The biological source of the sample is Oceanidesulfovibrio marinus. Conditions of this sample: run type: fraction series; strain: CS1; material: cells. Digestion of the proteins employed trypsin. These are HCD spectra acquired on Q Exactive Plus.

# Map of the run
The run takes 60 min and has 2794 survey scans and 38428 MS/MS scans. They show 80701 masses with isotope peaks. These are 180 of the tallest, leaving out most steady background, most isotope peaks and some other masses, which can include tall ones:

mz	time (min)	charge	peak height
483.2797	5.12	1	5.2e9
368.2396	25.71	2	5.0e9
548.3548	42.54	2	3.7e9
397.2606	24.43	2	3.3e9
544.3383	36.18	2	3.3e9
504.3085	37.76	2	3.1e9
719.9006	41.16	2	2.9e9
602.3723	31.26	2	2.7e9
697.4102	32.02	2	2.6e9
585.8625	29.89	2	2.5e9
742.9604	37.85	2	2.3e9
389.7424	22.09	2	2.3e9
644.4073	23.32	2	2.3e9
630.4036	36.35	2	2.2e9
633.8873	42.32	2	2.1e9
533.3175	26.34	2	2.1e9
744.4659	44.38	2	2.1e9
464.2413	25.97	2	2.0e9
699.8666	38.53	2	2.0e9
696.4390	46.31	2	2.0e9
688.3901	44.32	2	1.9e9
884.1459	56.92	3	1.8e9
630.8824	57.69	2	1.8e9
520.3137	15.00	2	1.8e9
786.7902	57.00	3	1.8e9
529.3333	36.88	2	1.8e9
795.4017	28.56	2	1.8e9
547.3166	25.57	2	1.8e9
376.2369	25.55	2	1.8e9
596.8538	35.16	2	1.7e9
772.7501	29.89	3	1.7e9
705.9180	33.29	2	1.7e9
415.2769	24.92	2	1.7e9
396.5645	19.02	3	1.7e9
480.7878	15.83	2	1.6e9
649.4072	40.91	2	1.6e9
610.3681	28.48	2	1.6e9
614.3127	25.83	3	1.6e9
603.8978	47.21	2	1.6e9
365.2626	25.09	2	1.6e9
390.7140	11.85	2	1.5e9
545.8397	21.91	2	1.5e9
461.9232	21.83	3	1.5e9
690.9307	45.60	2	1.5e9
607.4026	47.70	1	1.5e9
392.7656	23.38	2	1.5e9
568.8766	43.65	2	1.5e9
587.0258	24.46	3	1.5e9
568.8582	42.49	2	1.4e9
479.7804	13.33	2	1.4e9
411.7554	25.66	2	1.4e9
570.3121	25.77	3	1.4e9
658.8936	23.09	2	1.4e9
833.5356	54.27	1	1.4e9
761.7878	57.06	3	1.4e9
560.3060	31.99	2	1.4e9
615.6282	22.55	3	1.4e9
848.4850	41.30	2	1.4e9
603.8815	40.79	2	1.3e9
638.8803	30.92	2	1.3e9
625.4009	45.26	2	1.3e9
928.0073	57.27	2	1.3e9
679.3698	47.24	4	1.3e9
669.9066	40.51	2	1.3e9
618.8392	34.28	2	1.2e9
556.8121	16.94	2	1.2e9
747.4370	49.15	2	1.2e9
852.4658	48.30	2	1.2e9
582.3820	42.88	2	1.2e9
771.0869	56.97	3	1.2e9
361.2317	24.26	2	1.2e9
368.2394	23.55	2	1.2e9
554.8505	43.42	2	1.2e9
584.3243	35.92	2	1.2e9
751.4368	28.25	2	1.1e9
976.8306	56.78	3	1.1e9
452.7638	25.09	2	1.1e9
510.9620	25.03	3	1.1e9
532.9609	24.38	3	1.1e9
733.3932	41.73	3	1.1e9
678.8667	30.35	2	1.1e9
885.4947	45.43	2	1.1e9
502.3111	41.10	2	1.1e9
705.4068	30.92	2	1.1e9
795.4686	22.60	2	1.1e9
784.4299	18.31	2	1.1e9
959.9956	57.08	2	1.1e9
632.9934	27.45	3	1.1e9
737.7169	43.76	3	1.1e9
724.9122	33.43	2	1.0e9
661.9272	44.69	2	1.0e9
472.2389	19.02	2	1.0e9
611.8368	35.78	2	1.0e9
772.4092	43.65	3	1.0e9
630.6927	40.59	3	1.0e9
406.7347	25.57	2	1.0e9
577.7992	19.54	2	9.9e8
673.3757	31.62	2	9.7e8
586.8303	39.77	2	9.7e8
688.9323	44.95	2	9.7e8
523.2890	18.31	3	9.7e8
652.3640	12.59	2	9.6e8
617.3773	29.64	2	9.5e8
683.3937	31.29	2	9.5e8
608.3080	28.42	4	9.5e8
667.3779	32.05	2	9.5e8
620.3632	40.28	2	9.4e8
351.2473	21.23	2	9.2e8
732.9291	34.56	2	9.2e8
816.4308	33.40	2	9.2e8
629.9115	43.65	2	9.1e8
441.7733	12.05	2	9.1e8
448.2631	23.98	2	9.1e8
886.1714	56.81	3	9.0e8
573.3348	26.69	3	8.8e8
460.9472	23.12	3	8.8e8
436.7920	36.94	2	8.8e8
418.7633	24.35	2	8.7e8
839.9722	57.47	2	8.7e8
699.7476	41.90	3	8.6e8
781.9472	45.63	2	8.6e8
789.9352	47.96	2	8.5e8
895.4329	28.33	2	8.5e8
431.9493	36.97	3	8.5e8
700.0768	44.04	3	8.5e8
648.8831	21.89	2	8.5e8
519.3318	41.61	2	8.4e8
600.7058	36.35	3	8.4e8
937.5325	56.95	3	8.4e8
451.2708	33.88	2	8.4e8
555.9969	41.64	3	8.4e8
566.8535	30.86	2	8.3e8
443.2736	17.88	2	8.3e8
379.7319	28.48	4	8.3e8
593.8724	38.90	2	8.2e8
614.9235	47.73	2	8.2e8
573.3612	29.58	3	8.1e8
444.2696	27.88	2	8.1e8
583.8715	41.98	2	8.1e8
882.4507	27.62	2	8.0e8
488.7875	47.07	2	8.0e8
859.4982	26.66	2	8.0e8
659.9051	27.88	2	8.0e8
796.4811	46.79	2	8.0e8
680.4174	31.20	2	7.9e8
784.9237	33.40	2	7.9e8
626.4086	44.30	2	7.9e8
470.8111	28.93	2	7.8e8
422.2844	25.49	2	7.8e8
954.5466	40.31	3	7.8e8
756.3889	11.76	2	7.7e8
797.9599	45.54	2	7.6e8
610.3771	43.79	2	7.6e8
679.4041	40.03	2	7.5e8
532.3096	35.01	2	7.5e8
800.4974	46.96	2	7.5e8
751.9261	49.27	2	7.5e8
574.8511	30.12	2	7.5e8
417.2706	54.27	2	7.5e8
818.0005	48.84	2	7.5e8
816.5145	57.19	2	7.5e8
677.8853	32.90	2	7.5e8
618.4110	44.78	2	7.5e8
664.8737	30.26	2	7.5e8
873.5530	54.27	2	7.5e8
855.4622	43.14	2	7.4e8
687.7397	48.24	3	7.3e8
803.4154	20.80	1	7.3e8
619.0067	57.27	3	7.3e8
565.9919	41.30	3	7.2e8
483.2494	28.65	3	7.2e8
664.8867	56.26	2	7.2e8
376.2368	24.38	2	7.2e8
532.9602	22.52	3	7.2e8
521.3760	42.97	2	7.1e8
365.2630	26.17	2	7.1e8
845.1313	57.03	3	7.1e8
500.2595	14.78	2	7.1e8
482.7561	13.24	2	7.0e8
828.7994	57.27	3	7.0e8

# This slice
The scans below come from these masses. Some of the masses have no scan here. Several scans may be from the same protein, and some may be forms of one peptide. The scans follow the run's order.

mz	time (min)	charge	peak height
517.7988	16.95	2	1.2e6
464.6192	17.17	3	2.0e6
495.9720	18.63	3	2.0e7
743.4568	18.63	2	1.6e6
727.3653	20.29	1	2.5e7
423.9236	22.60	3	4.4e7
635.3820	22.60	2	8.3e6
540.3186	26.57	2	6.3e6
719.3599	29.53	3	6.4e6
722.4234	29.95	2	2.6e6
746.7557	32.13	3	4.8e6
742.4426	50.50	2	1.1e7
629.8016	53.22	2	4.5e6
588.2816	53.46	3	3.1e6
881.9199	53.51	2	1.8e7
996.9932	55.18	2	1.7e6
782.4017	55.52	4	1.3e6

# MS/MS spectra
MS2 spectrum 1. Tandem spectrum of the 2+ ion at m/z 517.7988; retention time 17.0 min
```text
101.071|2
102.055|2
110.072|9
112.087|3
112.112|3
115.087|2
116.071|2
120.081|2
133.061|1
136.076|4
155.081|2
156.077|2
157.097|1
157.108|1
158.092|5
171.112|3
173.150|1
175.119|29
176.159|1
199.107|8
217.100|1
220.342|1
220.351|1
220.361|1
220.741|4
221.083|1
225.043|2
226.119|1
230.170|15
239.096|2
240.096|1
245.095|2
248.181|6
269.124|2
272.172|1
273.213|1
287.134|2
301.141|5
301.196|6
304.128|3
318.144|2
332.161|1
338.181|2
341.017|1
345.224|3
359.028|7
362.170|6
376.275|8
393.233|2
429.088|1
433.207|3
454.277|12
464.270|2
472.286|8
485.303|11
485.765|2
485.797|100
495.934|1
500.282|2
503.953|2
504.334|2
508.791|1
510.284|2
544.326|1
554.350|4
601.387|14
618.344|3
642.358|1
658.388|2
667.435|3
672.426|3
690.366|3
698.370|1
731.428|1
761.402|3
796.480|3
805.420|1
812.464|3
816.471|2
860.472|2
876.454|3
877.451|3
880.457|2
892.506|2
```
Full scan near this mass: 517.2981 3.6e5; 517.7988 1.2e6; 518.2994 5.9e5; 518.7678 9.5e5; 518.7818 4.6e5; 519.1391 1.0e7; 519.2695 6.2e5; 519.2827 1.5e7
Proposed sequence: (tmt)-YAPEAVR, fairly high, 90%
Source protein: Glycerol dehydrogenase (DQK91_18100, A0A6P1ZBV2)
Labelled peaks:
  102.055 Imm-E
  112.087 Imm-R-NH3
  136.076 Imm-Y
  157.108 y1-H2O+
  158.092 y1-NH3+
  175.119 y1+
  230.170 whole tag
  345.224 y3+
  393.233 b1+
  464.270 b2+
  508.791 parent-H2O++
  642.358 y6+
  690.366 b4+
  761.402 b5+
  860.472 b6+

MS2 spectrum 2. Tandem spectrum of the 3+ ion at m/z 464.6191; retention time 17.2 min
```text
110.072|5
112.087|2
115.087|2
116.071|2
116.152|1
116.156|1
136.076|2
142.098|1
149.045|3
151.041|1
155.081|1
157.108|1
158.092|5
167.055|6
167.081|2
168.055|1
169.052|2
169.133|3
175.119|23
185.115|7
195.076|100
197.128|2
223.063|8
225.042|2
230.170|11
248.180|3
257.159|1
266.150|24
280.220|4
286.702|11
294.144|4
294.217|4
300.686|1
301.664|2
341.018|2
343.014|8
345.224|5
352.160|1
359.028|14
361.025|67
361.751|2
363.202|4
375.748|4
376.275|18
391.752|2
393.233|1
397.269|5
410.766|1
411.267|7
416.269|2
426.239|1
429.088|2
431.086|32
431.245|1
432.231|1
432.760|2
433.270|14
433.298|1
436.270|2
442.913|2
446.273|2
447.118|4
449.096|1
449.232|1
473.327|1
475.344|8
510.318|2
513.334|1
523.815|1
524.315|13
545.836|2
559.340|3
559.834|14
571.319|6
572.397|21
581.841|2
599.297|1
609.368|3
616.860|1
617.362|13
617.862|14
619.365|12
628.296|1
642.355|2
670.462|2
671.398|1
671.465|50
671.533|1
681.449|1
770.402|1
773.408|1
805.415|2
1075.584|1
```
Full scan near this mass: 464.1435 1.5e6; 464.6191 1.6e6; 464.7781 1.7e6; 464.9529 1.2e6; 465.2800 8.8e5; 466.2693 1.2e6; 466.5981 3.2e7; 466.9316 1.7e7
Against scan 1, this peptide measures about 357.25 Da heavier. Recurring here: scan 1's y1+, y3+ and y6+.
Proposed sequence: (tmt)-K(tmt)YAPEAVR, fairly high, 90%
Source protein: Glycerol dehydrogenase (DQK91_18100, A0A6P1ZBV2)
Labelled peaks:
  112.087 Imm-R-NH3
  136.076 Imm-Y
  157.108 y1-H2O+
  158.092 y1-NH3+
  175.119 y1+
  230.170 whole tag
  257.159 y2-NH3+
  294.217 b1++
  345.224 y3+
  375.748 b2++
  411.267 b3++
  524.315 b5++
  559.834 b6++
  571.319 y5+
  609.368 b7++
  642.355 y6+
  805.415 y7+

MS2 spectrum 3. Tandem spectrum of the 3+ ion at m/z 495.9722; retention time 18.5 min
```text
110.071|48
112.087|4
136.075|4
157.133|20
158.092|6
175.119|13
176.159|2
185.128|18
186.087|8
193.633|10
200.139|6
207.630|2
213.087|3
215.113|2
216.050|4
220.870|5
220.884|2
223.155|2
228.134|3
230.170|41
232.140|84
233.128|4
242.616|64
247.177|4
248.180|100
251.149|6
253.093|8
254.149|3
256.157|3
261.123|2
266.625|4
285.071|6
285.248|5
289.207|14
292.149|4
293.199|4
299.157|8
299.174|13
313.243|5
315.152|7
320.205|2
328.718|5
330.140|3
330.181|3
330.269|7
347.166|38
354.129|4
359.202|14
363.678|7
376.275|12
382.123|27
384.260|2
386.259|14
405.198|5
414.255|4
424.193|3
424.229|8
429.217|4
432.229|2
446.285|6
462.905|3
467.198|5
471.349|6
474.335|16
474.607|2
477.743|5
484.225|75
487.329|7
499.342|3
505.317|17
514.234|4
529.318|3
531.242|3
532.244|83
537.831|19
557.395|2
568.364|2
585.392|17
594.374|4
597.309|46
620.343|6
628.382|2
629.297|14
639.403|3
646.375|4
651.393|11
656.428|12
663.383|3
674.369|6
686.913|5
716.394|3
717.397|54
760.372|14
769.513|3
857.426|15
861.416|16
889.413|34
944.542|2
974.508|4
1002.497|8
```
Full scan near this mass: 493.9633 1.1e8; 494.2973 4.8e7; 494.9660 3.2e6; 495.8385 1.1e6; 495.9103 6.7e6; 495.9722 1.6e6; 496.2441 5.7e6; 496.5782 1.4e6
Proposed sequence: IANIK(tmt)PDEK(tmt), high, 99%
Source protein: Probable periplasmic serine endoprotease DegP-like (DQK91_11640, A0A6P1ZI47)
Labelled peaks:
  157.133 a2+
  185.128 b2+
  230.170 whole tag
  299.174 b3+
  359.202 y4++
  376.275 y1+
  505.317 y2+
  529.318 y5-NH3++
  537.831 y5++
  594.374 y6++
  620.343 y3+
  651.393 y7++
  686.913 y8++
  717.397 y4+
  769.513 b5+

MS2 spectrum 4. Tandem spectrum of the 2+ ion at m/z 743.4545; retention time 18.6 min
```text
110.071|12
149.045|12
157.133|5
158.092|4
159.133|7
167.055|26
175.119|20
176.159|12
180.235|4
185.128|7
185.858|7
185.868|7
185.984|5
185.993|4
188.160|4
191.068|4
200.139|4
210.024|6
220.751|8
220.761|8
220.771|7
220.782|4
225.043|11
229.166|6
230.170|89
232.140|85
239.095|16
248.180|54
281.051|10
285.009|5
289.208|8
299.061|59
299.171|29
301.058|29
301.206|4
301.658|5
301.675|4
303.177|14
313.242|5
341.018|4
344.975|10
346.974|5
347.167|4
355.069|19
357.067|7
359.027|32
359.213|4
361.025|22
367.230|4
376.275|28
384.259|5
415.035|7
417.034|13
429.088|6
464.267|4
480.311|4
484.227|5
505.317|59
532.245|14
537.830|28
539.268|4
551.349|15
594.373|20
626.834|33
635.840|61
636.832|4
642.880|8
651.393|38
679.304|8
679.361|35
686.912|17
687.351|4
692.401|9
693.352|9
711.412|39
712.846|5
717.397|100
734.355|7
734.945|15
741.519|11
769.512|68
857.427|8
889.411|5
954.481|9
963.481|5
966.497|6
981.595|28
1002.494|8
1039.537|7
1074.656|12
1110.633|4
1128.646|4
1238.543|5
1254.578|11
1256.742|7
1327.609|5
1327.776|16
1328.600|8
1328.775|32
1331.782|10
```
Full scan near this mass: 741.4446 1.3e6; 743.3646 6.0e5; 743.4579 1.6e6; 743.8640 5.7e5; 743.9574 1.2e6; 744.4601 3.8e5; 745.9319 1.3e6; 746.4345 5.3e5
Same neutral mass as scan 3, at another charge and at about the same time. Recurring here: scan 3's b5+, y1+, y2+, y4+, y5++, y6++, y7++ and y8++.
Proposed sequence: IANIK(tmt)PDEK(tmt), high, 99%
Source protein: Probable periplasmic serine endoprotease DegP-like (DQK91_11640, A0A6P1ZI47)
Labelled peaks:
  157.133 a2+
  185.128 b2+
  230.170 whole tag
  299.171 b3+
  376.275 y1+
  505.317 y2+
  537.830 y5++
  594.373 y6++
  642.880 y7-NH3++
  651.393 y7++
  686.912 y8++
  717.397 y4+
  734.945 parent-NH3++
  741.519 a5+
  769.512 b5+
  981.595 b7+
  1074.656 y5+
  1110.633 b8+

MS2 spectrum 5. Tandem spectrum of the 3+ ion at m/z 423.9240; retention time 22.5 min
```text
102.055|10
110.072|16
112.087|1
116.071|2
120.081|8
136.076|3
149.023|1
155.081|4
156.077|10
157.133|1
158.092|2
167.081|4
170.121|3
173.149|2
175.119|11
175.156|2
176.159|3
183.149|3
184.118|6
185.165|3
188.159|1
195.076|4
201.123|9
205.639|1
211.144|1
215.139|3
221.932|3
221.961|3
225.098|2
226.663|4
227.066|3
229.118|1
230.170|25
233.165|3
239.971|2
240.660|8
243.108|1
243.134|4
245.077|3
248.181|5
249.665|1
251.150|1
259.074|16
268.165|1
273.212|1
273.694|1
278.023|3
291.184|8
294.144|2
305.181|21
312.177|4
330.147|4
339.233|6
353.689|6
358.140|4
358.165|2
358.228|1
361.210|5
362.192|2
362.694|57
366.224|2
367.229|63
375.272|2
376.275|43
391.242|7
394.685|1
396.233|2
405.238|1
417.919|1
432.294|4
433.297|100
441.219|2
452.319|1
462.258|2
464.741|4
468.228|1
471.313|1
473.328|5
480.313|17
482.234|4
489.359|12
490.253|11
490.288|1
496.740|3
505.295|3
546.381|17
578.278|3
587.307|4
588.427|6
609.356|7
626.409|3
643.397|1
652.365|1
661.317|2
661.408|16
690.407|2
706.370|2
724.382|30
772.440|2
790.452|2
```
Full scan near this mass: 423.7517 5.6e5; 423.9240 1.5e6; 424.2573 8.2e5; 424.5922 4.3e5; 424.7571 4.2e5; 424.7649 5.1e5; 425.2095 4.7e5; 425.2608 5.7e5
Proposed sequence: (tmt)-HLEDLGK(tmt), high, 99%
Source protein: GNAT family N-acetyltransferase (DQK91_03070, A0A6P1ZJA2)
Labelled peaks:
  102.055 Imm-E
  110.072 Imm-H
  184.118 b1++
  201.123 internal DL-CO
  215.139 internal LE-CO
  227.066 internal ED-H2O
  229.118 internal DL
  230.170 whole tag
  240.660 b2++
  243.134 internal LE
  245.077 internal ED
  273.694 y3++
  305.181 b3++
  339.233 a1+
  353.689 b4-H2O++
  362.694 b4++
  367.229 b1+
  376.275 y1+
  417.919 parent-H2O+++
  433.297 y2+
  452.319 a2+
  480.313 b2+
  546.381 y3+
  609.356 b3+
  643.397 y4-H2O+
  661.408 y4+
  706.370 b4-H2O+
  724.382 b4+
  772.440 y5-H2O+
  790.452 y5+

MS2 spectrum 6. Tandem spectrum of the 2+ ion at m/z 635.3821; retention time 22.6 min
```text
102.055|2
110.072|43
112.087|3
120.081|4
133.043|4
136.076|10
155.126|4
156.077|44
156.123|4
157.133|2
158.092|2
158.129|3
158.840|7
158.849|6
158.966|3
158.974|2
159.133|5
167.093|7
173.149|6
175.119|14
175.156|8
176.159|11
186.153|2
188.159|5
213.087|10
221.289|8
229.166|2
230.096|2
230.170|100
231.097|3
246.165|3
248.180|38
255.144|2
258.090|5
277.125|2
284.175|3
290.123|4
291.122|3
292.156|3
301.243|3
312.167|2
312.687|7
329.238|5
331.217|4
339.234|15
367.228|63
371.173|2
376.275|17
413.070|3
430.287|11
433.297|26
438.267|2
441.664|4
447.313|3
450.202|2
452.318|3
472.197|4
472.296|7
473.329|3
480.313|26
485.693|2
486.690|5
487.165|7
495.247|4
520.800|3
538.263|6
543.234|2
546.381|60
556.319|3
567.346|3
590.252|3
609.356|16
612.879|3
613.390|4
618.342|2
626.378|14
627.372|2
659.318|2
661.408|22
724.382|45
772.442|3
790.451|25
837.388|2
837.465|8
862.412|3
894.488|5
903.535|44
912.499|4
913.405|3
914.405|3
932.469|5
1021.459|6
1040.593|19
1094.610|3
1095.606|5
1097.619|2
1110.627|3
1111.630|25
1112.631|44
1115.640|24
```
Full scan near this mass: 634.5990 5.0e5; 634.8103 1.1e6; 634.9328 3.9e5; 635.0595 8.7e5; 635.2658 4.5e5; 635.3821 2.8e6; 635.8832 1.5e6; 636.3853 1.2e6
The same neutral mass as scan 5, in a different charge state and at about the same time. The peaks in common include that scan's b2+, b3+, b4+, y1+, y2+, y3+, y4+ and y5+.
Proposed sequence: (tmt)-HLEDLGK(tmt), high, 99%
Source protein: GNAT family N-acetyltransferase (DQK91_03070, A0A6P1ZJA2)
Labelled peaks:
  102.055 Imm-E
  110.072 Imm-H
  230.170 whole tag
  339.234 a1+
  367.228 b1+
  376.275 y1+
  433.297 y2+
  452.318 a2+
  480.313 b2+
  546.381 y3+
  609.356 b3+
  626.378 parent-H2O++
  661.408 y4+
  724.382 b4+
  772.442 y5-H2O+
  790.451 y5+
  837.465 b5+
  894.488 b6+
  903.535 y6+

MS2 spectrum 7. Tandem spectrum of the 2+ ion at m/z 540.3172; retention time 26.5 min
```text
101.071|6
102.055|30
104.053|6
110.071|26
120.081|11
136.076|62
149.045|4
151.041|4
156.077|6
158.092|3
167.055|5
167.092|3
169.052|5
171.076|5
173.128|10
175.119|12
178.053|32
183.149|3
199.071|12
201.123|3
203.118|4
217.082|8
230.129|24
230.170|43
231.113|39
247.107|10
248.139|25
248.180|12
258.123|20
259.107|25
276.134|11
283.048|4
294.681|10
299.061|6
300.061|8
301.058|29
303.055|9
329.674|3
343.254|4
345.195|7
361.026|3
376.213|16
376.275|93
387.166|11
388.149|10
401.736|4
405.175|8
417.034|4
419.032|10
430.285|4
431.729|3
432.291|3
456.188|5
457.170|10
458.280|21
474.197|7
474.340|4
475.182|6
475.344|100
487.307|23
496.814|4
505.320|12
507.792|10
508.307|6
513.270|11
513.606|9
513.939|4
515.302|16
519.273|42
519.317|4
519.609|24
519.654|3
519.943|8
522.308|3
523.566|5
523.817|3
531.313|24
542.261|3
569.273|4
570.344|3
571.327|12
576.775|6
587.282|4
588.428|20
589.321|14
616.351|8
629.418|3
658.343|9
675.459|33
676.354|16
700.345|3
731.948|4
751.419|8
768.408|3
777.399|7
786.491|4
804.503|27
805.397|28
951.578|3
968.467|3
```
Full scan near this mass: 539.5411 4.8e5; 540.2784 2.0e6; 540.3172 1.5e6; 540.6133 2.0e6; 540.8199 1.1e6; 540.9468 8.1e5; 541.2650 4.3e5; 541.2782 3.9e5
Proposed sequence: QFESIVK(tmt), high, 99%
Source protein: Probable periplasmic serine endoprotease DegP-like (DQK91_11640, A0A6P1ZI47)
Labelled peaks:
  101.071 a1+
  102.055 Imm-E
  120.081 Imm-F
  230.170 whole tag
  248.139 a2+
  258.123 b2-H2O+
  259.107 b2-NH3+
  276.134 b2+
  376.275 y1+
  387.166 b3-H2O+
  388.149 b3-NH3+
  405.175 b3+
  474.197 b4-H2O+
  475.182 b4-NH3+
  475.344 y2+
  531.313 parent-H2O++
  587.282 b5-H2O+
  588.428 y3+
  675.459 y4+
  786.491 y5-H2O+
  804.503 y5+
  951.578 y6+

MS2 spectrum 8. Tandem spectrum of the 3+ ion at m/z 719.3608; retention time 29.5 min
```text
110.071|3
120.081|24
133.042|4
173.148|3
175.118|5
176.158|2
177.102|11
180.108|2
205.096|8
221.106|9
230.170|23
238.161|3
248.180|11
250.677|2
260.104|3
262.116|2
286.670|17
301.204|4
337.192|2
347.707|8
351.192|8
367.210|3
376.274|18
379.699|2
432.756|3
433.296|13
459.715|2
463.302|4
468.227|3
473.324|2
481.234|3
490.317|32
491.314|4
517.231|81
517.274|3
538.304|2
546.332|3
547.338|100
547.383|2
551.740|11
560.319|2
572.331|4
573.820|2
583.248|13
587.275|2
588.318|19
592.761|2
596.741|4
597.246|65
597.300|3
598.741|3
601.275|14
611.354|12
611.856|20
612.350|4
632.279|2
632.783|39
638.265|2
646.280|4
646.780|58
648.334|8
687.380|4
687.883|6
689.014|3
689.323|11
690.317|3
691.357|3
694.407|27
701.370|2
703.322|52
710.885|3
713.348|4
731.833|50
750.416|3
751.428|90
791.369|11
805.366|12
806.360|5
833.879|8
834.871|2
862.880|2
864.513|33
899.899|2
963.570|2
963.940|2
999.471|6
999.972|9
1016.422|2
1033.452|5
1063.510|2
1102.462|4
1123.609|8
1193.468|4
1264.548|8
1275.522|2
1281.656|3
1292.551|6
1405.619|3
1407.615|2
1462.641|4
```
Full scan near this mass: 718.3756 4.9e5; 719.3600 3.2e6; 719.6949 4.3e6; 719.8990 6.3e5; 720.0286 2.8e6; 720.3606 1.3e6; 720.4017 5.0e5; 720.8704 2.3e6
Proposed sequence: (tmt)-ARDEGC(cam)DC(cam)VLGFGGGK(tmt), high, 99%
Source protein: Glycerol dehydrogenase (DQK91_18100, A0A6P1ZBV2)
Labelled peaks:
  120.081 Imm-F
  133.042 Imm-C(cam)
  177.102 internal GF-CO
  205.096 internal GF
  230.170 whole tag
  260.104 internal C(cam)V
  262.116 internal GFG
  286.670 b3++
  301.204 b1+
  347.707 y5++
  351.192 b4++
  376.274 y1+
  379.699 b5++
  432.756 y7++
  433.296 y2+
  459.715 b6++
  490.317 y3+
  517.231 b7++
  547.338 y4+
  572.331 b3+
  597.246 b8++
  638.265 b9-NH3++
  646.780 b9++
  694.407 y5+
  701.370 b4+
  703.322 b10++
  713.348 parent-H2O+++
  731.833 b11++
  751.428 y6+
  805.366 b12++
  833.879 b13++
  864.513 y7+
  963.570 y8+
  1016.422 b7-NH3+
  1033.452 b7+
  1123.609 y9+
  1264.548 a9+
  1275.522 b9-NH3+
  1292.551 b9+

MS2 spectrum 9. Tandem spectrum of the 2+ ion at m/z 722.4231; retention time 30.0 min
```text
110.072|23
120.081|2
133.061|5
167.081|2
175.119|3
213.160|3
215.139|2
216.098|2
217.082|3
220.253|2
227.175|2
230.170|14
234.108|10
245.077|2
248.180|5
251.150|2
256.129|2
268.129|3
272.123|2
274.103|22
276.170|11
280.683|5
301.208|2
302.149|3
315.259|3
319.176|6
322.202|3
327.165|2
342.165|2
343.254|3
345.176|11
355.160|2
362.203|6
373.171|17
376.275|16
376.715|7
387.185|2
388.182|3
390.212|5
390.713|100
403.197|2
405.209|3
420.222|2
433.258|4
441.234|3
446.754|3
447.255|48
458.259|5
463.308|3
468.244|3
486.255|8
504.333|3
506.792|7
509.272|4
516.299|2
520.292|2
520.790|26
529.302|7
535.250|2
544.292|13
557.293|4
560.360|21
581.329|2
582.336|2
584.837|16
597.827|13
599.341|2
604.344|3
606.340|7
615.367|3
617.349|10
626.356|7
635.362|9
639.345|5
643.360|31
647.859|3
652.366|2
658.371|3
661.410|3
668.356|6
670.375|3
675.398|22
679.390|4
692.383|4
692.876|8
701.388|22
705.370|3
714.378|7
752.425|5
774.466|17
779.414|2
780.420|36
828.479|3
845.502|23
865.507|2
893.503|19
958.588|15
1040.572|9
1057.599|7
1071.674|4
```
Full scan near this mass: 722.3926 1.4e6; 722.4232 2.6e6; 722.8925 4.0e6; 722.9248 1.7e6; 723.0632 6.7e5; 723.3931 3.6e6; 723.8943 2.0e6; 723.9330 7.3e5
Proposed sequence: TGDVILAVNGQK(tmt), high, 99%
Source protein: Probable periplasmic serine endoprotease DegP-like (DQK91_11640, A0A6P1ZI47)
Labelled peaks:
  230.170 whole tag
  274.103 b3+
  345.176 a4+
  355.160 b4-H2O+
  373.171 b4+
  376.275 y1+
  458.259 a5+
  468.244 b5-H2O+
  486.255 b5+
  504.333 y2+
  581.329 b6-H2O+
  599.341 b6+
  652.366 b7-H2O+
  658.371 y4-NH3+
  670.375 b7+
  675.398 y4+
  774.466 y5+
  828.479 y6-NH3+
  845.502 y6+
  958.588 y7+
  1071.674 y8+

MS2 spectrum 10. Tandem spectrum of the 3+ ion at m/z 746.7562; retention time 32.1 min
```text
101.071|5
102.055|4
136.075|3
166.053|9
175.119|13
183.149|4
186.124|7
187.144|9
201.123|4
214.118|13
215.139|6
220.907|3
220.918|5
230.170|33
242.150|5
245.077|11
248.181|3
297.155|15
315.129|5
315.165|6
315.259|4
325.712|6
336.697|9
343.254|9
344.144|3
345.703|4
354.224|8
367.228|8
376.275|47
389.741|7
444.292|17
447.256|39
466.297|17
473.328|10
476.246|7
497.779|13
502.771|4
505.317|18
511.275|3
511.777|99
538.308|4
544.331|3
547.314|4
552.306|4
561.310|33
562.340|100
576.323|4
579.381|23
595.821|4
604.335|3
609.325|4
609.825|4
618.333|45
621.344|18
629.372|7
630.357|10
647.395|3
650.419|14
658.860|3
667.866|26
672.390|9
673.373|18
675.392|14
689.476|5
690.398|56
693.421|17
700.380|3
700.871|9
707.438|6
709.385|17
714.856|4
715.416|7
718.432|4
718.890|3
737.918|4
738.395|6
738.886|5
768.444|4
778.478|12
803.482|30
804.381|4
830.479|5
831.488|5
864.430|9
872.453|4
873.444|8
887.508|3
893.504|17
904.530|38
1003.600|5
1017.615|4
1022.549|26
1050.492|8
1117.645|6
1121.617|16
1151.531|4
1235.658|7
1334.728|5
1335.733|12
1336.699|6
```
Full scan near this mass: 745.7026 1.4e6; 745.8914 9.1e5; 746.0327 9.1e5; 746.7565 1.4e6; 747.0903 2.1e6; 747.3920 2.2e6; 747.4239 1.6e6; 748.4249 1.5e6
Proposed sequence: (tmt)-HVIAGADEVNVTLQGEK(tmt), high, 99%
Source protein: Probable periplasmic serine endoprotease DegP-like (DQK91_11640, A0A6P1ZI47)
Labelled peaks:
  101.071 Imm-Q
  102.055 Imm-E
  186.124 internal VN-CO
  187.144 internal TL-CO
  201.123 internal VT
  214.118 internal VN
  215.139 internal TL
  230.170 whole tag
  242.150 internal LQ
  245.077 internal DE
  297.155 internal NVT-H2O
  315.129 internal QGE
  315.165 internal NVT
  325.712 b4++
  336.697 y4-H2O++
  344.144 internal DEV
  345.703 y4++
  354.224 b5++
  367.228 b1+
  376.275 y1+
  389.741 b6++
  447.256 b7++
  466.297 b2+
  502.771 b8-H2O++
  505.317 y2+
  511.777 b8++
  544.331 y3-H2O+
  552.306 b9-H2O++
  561.310 b9++
  562.340 y3+
  579.381 b3+
  609.325 b10-H2O++
  609.825 b10-NH3++
  618.333 b10++
  650.419 b4+
  658.860 b11-H2O++
  667.866 b11++
  672.390 y4-H2O+
  690.398 y4+
  707.438 b5+
  709.385 b12-H2O++
  778.478 b6+
  803.482 y5+
  887.508 y6-NH3+
  893.504 b7+
  904.530 y6+
  1003.600 y7+
  1022.549 b8+
  1117.645 y8+
  1121.617 b9+
  1235.658 b10+
  1334.728 b11+

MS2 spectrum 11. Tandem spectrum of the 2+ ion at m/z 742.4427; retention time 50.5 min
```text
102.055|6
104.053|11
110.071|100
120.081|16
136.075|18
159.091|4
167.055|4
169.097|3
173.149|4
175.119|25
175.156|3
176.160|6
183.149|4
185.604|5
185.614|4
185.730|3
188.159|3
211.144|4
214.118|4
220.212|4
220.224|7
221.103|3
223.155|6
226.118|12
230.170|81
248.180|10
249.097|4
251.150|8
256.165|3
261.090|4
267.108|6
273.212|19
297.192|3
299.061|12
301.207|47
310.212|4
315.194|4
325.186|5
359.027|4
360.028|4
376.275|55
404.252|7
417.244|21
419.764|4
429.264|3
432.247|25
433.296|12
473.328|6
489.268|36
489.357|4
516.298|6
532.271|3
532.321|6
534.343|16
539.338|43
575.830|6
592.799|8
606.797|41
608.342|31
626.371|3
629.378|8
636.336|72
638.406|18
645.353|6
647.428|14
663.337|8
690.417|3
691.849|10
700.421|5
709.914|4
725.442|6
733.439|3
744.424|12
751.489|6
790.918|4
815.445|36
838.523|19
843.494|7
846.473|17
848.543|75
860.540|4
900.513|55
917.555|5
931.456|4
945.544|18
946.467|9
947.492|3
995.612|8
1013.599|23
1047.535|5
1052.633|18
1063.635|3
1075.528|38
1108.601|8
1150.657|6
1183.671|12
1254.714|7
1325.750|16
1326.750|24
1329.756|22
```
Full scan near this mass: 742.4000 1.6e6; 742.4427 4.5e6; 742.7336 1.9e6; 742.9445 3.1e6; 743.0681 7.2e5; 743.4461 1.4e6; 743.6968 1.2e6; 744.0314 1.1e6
Proposed sequence: (tmt)-AMGFPLVYK(tmt), high, 99%
Source protein: Glycerol dehydrogenase (DQK91_18100, A0A6P1ZBV2)
Labelled peaks:
  104.053 Imm-M
  120.081 Imm-F
  136.075 Imm-Y
  230.170 whole tag
  273.212 a1+
  301.207 b1+
  310.212 internal PLV
  376.275 y1+
  404.252 a2+
  432.247 b2+
  489.268 b3+
  539.338 y2+
  608.342 a4+
  636.336 b4+
  638.406 y3+
  733.439 parent-H2O++
  751.489 y4+
  846.473 b6+
  848.543 y5+
  945.544 b7+
  995.612 y6+
  1052.633 y7+
  1108.601 b8+
  1183.671 y8+
Probable second peptide in the scan: (tmt)-AQSLADMEHLGVVIDLER (3+), giving y1+ 175.119, y3+ 417.244, b2+ 429.264, b3+ 516.298, y4+ 532.271, b4+ 629.378, y5+ 645.353, b5+ 700.421, y6+ 744.424, b6+ 815.445, y7+ 843.494, y8+ 900.513, y9+ 1013.599, b8+ 1075.528, y10+ 1150.657

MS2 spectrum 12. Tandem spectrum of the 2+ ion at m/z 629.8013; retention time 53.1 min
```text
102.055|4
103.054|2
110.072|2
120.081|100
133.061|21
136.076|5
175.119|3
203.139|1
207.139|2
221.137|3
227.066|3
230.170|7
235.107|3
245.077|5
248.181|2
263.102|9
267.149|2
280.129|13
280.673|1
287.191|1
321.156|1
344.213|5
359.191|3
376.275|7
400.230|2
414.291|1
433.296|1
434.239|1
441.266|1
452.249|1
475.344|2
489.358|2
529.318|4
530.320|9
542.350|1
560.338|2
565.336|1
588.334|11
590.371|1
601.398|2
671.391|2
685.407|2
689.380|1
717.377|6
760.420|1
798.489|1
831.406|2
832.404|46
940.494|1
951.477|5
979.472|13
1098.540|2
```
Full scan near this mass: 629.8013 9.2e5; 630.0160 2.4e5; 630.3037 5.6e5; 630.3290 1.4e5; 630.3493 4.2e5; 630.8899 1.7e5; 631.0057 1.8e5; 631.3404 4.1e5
Proposed sequence: (tmt)-GGPFEDFFN, high, 99%
Source protein: Probable periplasmic serine endoprotease DegP-like (DQK91_11640, A0A6P1ZI47)
Labelled peaks:
  102.055 Imm-E
  120.081 Imm-F
  133.061 y1+
  227.066 internal ED-H2O
  230.170 whole tag
  245.077 internal ED
  263.102 y2-NH3+
  280.129 y2+
  287.191 b1+
  344.213 b2+
  441.266 b3+
  560.338 a4+
  588.334 b4+
  689.380 a5+
  717.377 b5+
  832.404 b6+
  951.477 a7+
  979.472 b7+

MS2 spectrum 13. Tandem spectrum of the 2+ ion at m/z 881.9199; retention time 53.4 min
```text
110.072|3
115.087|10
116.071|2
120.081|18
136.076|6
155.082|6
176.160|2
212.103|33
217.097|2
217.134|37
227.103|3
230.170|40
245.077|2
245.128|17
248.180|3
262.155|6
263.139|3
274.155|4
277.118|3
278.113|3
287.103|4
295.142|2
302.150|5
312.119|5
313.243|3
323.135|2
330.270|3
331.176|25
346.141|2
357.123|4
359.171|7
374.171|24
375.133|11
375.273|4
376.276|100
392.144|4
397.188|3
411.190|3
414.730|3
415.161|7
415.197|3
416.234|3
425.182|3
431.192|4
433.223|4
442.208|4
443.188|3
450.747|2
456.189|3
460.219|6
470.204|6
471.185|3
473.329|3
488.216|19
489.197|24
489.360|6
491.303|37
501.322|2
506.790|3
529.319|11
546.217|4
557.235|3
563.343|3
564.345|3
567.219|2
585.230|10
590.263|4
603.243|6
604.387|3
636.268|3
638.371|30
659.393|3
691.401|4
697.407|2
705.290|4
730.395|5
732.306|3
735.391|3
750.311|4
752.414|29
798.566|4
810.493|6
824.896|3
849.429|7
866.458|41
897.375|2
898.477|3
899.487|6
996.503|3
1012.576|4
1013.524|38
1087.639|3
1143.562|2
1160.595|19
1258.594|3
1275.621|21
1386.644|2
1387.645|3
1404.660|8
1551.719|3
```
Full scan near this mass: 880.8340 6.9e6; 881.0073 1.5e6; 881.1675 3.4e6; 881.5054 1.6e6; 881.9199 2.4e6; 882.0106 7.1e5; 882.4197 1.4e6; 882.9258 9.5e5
Proposed sequence: GGPFEDFFNNFDK(tmt), high, 99%
Source protein: Probable periplasmic serine endoprotease DegP-like (DQK91_11640, A0A6P1ZI47)
Labelled peaks:
  120.081 Imm-F
  155.082 internal GP
  212.103 b3+
  217.134 internal PF-CO
  230.170 whole tag
  245.077 internal ED
  245.128 internal PF
  277.118 internal FE
  295.142 internal FF
  302.150 internal GPF
  331.176 a4+
  359.171 b4+
  374.171 internal PFE
  376.276 y1+
  392.144 internal FED
  431.192 internal GPFE
  460.219 a5+
  470.204 b5-H2O+
  488.216 b5+
  489.197 internal PFED
  491.303 y2+
  585.230 b6-H2O+
  603.243 b6+
  636.268 internal PFEDF
  638.371 y3+
  735.391 y4-NH3+
  750.311 b7+
  752.414 y4+
  824.896 y11++
  849.429 y5-NH3+
  866.458 y5+
  897.375 b8+
  996.503 y6-NH3+
  1013.524 y6+
  1143.562 y7-NH3+
  1160.595 y7+
  1258.594 y8-NH3+
  1275.621 y8+
  1386.644 y9-H2O+
  1387.645 y9-NH3+
  1404.660 y9+
  1551.719 y10+

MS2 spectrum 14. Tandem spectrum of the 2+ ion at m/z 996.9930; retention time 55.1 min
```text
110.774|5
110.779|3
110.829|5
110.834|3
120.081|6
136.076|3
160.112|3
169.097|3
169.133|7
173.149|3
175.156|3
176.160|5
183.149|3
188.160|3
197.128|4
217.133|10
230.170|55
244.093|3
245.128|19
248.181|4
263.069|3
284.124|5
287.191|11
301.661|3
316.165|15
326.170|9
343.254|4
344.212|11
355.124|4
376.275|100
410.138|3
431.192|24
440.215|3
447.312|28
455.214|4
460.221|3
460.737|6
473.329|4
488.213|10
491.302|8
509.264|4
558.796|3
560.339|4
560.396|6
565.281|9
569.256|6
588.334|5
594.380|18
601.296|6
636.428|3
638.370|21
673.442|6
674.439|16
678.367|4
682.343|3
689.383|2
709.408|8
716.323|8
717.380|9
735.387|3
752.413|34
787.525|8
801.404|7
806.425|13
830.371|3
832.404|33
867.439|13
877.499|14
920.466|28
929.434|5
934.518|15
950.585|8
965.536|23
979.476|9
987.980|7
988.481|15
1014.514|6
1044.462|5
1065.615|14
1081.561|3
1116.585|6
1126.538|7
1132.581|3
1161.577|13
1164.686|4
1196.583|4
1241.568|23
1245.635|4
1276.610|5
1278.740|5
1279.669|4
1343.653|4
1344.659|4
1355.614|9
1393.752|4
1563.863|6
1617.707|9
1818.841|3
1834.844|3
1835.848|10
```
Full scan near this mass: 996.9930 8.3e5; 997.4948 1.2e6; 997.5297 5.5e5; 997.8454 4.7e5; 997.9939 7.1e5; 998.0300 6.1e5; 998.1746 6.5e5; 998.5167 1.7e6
Compared with scan 13, the neutral mass is about 230.15 Da heavier. Recurring here: scan 13's y1+, y2+, y3+ and y4+.
Proposed sequence: (tmt)-GGPFEDFFN(deam)NFDK(tmt), high, 99%
Source protein: Probable periplasmic serine endoprotease DegP-like (DQK91_11640, A0A6P1ZI47)
Labelled peaks:
  120.081 Imm-F
  230.170 whole tag
  287.191 b1+
  344.212 b2+
  376.275 y1+
  431.192 internal GPFE
  491.302 y2+
  560.339 a4+
  588.334 b4+
  638.370 y3+
  689.383 a5+
  717.380 b5+
  735.387 y4-NH3+
  752.413 y4+
  832.404 b6+
  867.439 y5+
  979.476 b7+
  987.980 parent-H2O++
  988.481 parent-NH3++
  1014.514 y6+
  1126.538 b8+
  1161.577 y7+
  1241.568 b9+
  1276.610 y8+
  1355.614 b10+
  1617.707 b12+

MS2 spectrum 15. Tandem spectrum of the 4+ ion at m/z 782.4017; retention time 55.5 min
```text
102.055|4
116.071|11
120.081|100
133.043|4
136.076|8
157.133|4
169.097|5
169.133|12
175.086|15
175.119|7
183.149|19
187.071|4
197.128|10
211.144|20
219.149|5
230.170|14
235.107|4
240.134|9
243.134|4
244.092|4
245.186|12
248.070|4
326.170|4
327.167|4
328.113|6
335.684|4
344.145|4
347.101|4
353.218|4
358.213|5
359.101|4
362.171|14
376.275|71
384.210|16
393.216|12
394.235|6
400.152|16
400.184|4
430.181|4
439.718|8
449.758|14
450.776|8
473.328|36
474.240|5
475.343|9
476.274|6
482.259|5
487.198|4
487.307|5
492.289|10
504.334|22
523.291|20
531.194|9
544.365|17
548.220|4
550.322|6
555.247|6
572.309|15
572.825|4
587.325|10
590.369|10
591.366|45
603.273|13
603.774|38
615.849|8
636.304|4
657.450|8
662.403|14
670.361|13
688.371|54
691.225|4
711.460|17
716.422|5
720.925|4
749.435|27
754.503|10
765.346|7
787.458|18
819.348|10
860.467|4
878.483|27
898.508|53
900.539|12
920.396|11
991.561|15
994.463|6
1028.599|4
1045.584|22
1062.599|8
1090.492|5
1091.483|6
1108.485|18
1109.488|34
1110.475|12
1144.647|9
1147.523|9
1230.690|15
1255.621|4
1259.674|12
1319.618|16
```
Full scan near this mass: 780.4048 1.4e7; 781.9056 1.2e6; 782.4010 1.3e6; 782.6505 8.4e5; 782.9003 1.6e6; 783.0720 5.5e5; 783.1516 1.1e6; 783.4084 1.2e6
Proposed sequence: (tmt)-EDITPLFVDFGGEC(cam)SPAAIESASQK(tmt), high, 99%
Source protein: Glycerol dehydrogenase (DQK91_18100, A0A6P1ZBV2)
Labelled peaks:
  102.055 Imm-E
  120.081 Imm-F
  133.043 Imm-C(cam)
  169.097 internal PA
  183.149 internal PL-CO
  187.071 internal GE
  211.144 internal PL
  230.170 whole tag
  240.134 internal PAA
  243.134 internal IE
  244.092 internal GGE
  248.070 internal C(cam)S
  327.167 internal SPAA
  347.101 internal GEC(cam)
  353.218 internal PAAI
  358.213 internal PLF
  362.171 internal FVD
  376.275 y1+
  474.240 b2+
  482.259 internal PAAIE
  487.307 y2-NH3+
  504.334 y2+
  523.291 y8-NH3++
  572.309 internal PLFVD
  587.325 b3+
  591.366 y3+
  615.849 y10++
  662.403 y4+
  670.361 b4-H2O+
  688.371 b4+
  749.435 y5+
  860.467 y6-H2O+
  878.483 y6+
  898.508 b6+
  991.561 y7+
  1045.584 b7+
  1062.599 y8+
  1144.647 b8+
  1230.690 y10+
  1259.674 b9+

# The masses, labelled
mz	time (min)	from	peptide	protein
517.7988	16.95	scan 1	(tmt)-YAPEAVR	Glycerol dehydrogenase (A0A6P1ZBV2)
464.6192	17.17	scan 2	(tmt)-K(tmt)YAPEAVR	Glycerol dehydrogenase (A0A6P1ZBV2)
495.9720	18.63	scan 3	IANIK(tmt)PDEK(tmt)	Probable periplasmic serine endoprotease DegP-like (A0A6P1ZI47)
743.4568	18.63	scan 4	IANIK(tmt)PDEK(tmt)	Probable periplasmic serine endoprotease DegP-like (A0A6P1ZI47)
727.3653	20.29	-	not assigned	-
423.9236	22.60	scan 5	(tmt)-HLEDLGK(tmt)	GNAT family N-acetyltransferase (A0A6P1ZJA2)
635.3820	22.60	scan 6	(tmt)-HLEDLGK(tmt)	GNAT family N-acetyltransferase (A0A6P1ZJA2)
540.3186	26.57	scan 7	QFESIVK(tmt)	Probable periplasmic serine endoprotease DegP-like (A0A6P1ZI47)
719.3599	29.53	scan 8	(tmt)-ARDEGC(cam)DC(cam)VLGFGGGK(tmt)	Glycerol dehydrogenase (A0A6P1ZBV2)
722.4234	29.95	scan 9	TGDVILAVNGQK(tmt)	Probable periplasmic serine endoprotease DegP-like (A0A6P1ZI47)
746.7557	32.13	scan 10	(tmt)-HVIAGADEVNVTLQGEK(tmt)	Probable periplasmic serine endoprotease DegP-like (A0A6P1ZI47)
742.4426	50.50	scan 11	(tmt)-AMGFPLVYK(tmt)	Glycerol dehydrogenase (A0A6P1ZBV2)
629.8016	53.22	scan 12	(tmt)-GGPFEDFFN	Probable periplasmic serine endoprotease DegP-like (A0A6P1ZI47)
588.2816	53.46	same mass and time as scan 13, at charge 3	GGPFEDFFNNFDK(tmt)	Probable periplasmic serine endoprotease DegP-like (A0A6P1ZI47)
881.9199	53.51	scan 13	GGPFEDFFNNFDK(tmt)	Probable periplasmic serine endoprotease DegP-like (A0A6P1ZI47)
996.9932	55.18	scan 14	(tmt)-GGPFEDFFN(deam)NFDK(tmt)	Probable periplasmic serine endoprotease DegP-like (A0A6P1ZI47)
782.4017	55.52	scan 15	(tmt)-EDITPLFVDFGGEC(cam)SPAAIESASQK(tmt)	Glycerol dehydrogenase (A0A6P1ZBV2)

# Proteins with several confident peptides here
- Scans 1, 2, 8, 11 and 15: 5 peptides of Glycerol dehydrogenase (DQK91_18100, A0A6P1ZBV2). These scans cover residues 3-11, 54-94 and 211-218 of its 368 residues.
- Scans 3, 4, 7, 9, 10, 12, 13 and 14: 6 peptides of Probable periplasmic serine endoprotease DegP-like (DQK91_11640, A0A6P1ZI47). These scans cover residues 72-84, 113-129, 310-321, 332-340 and 442-448 of its 476 residues.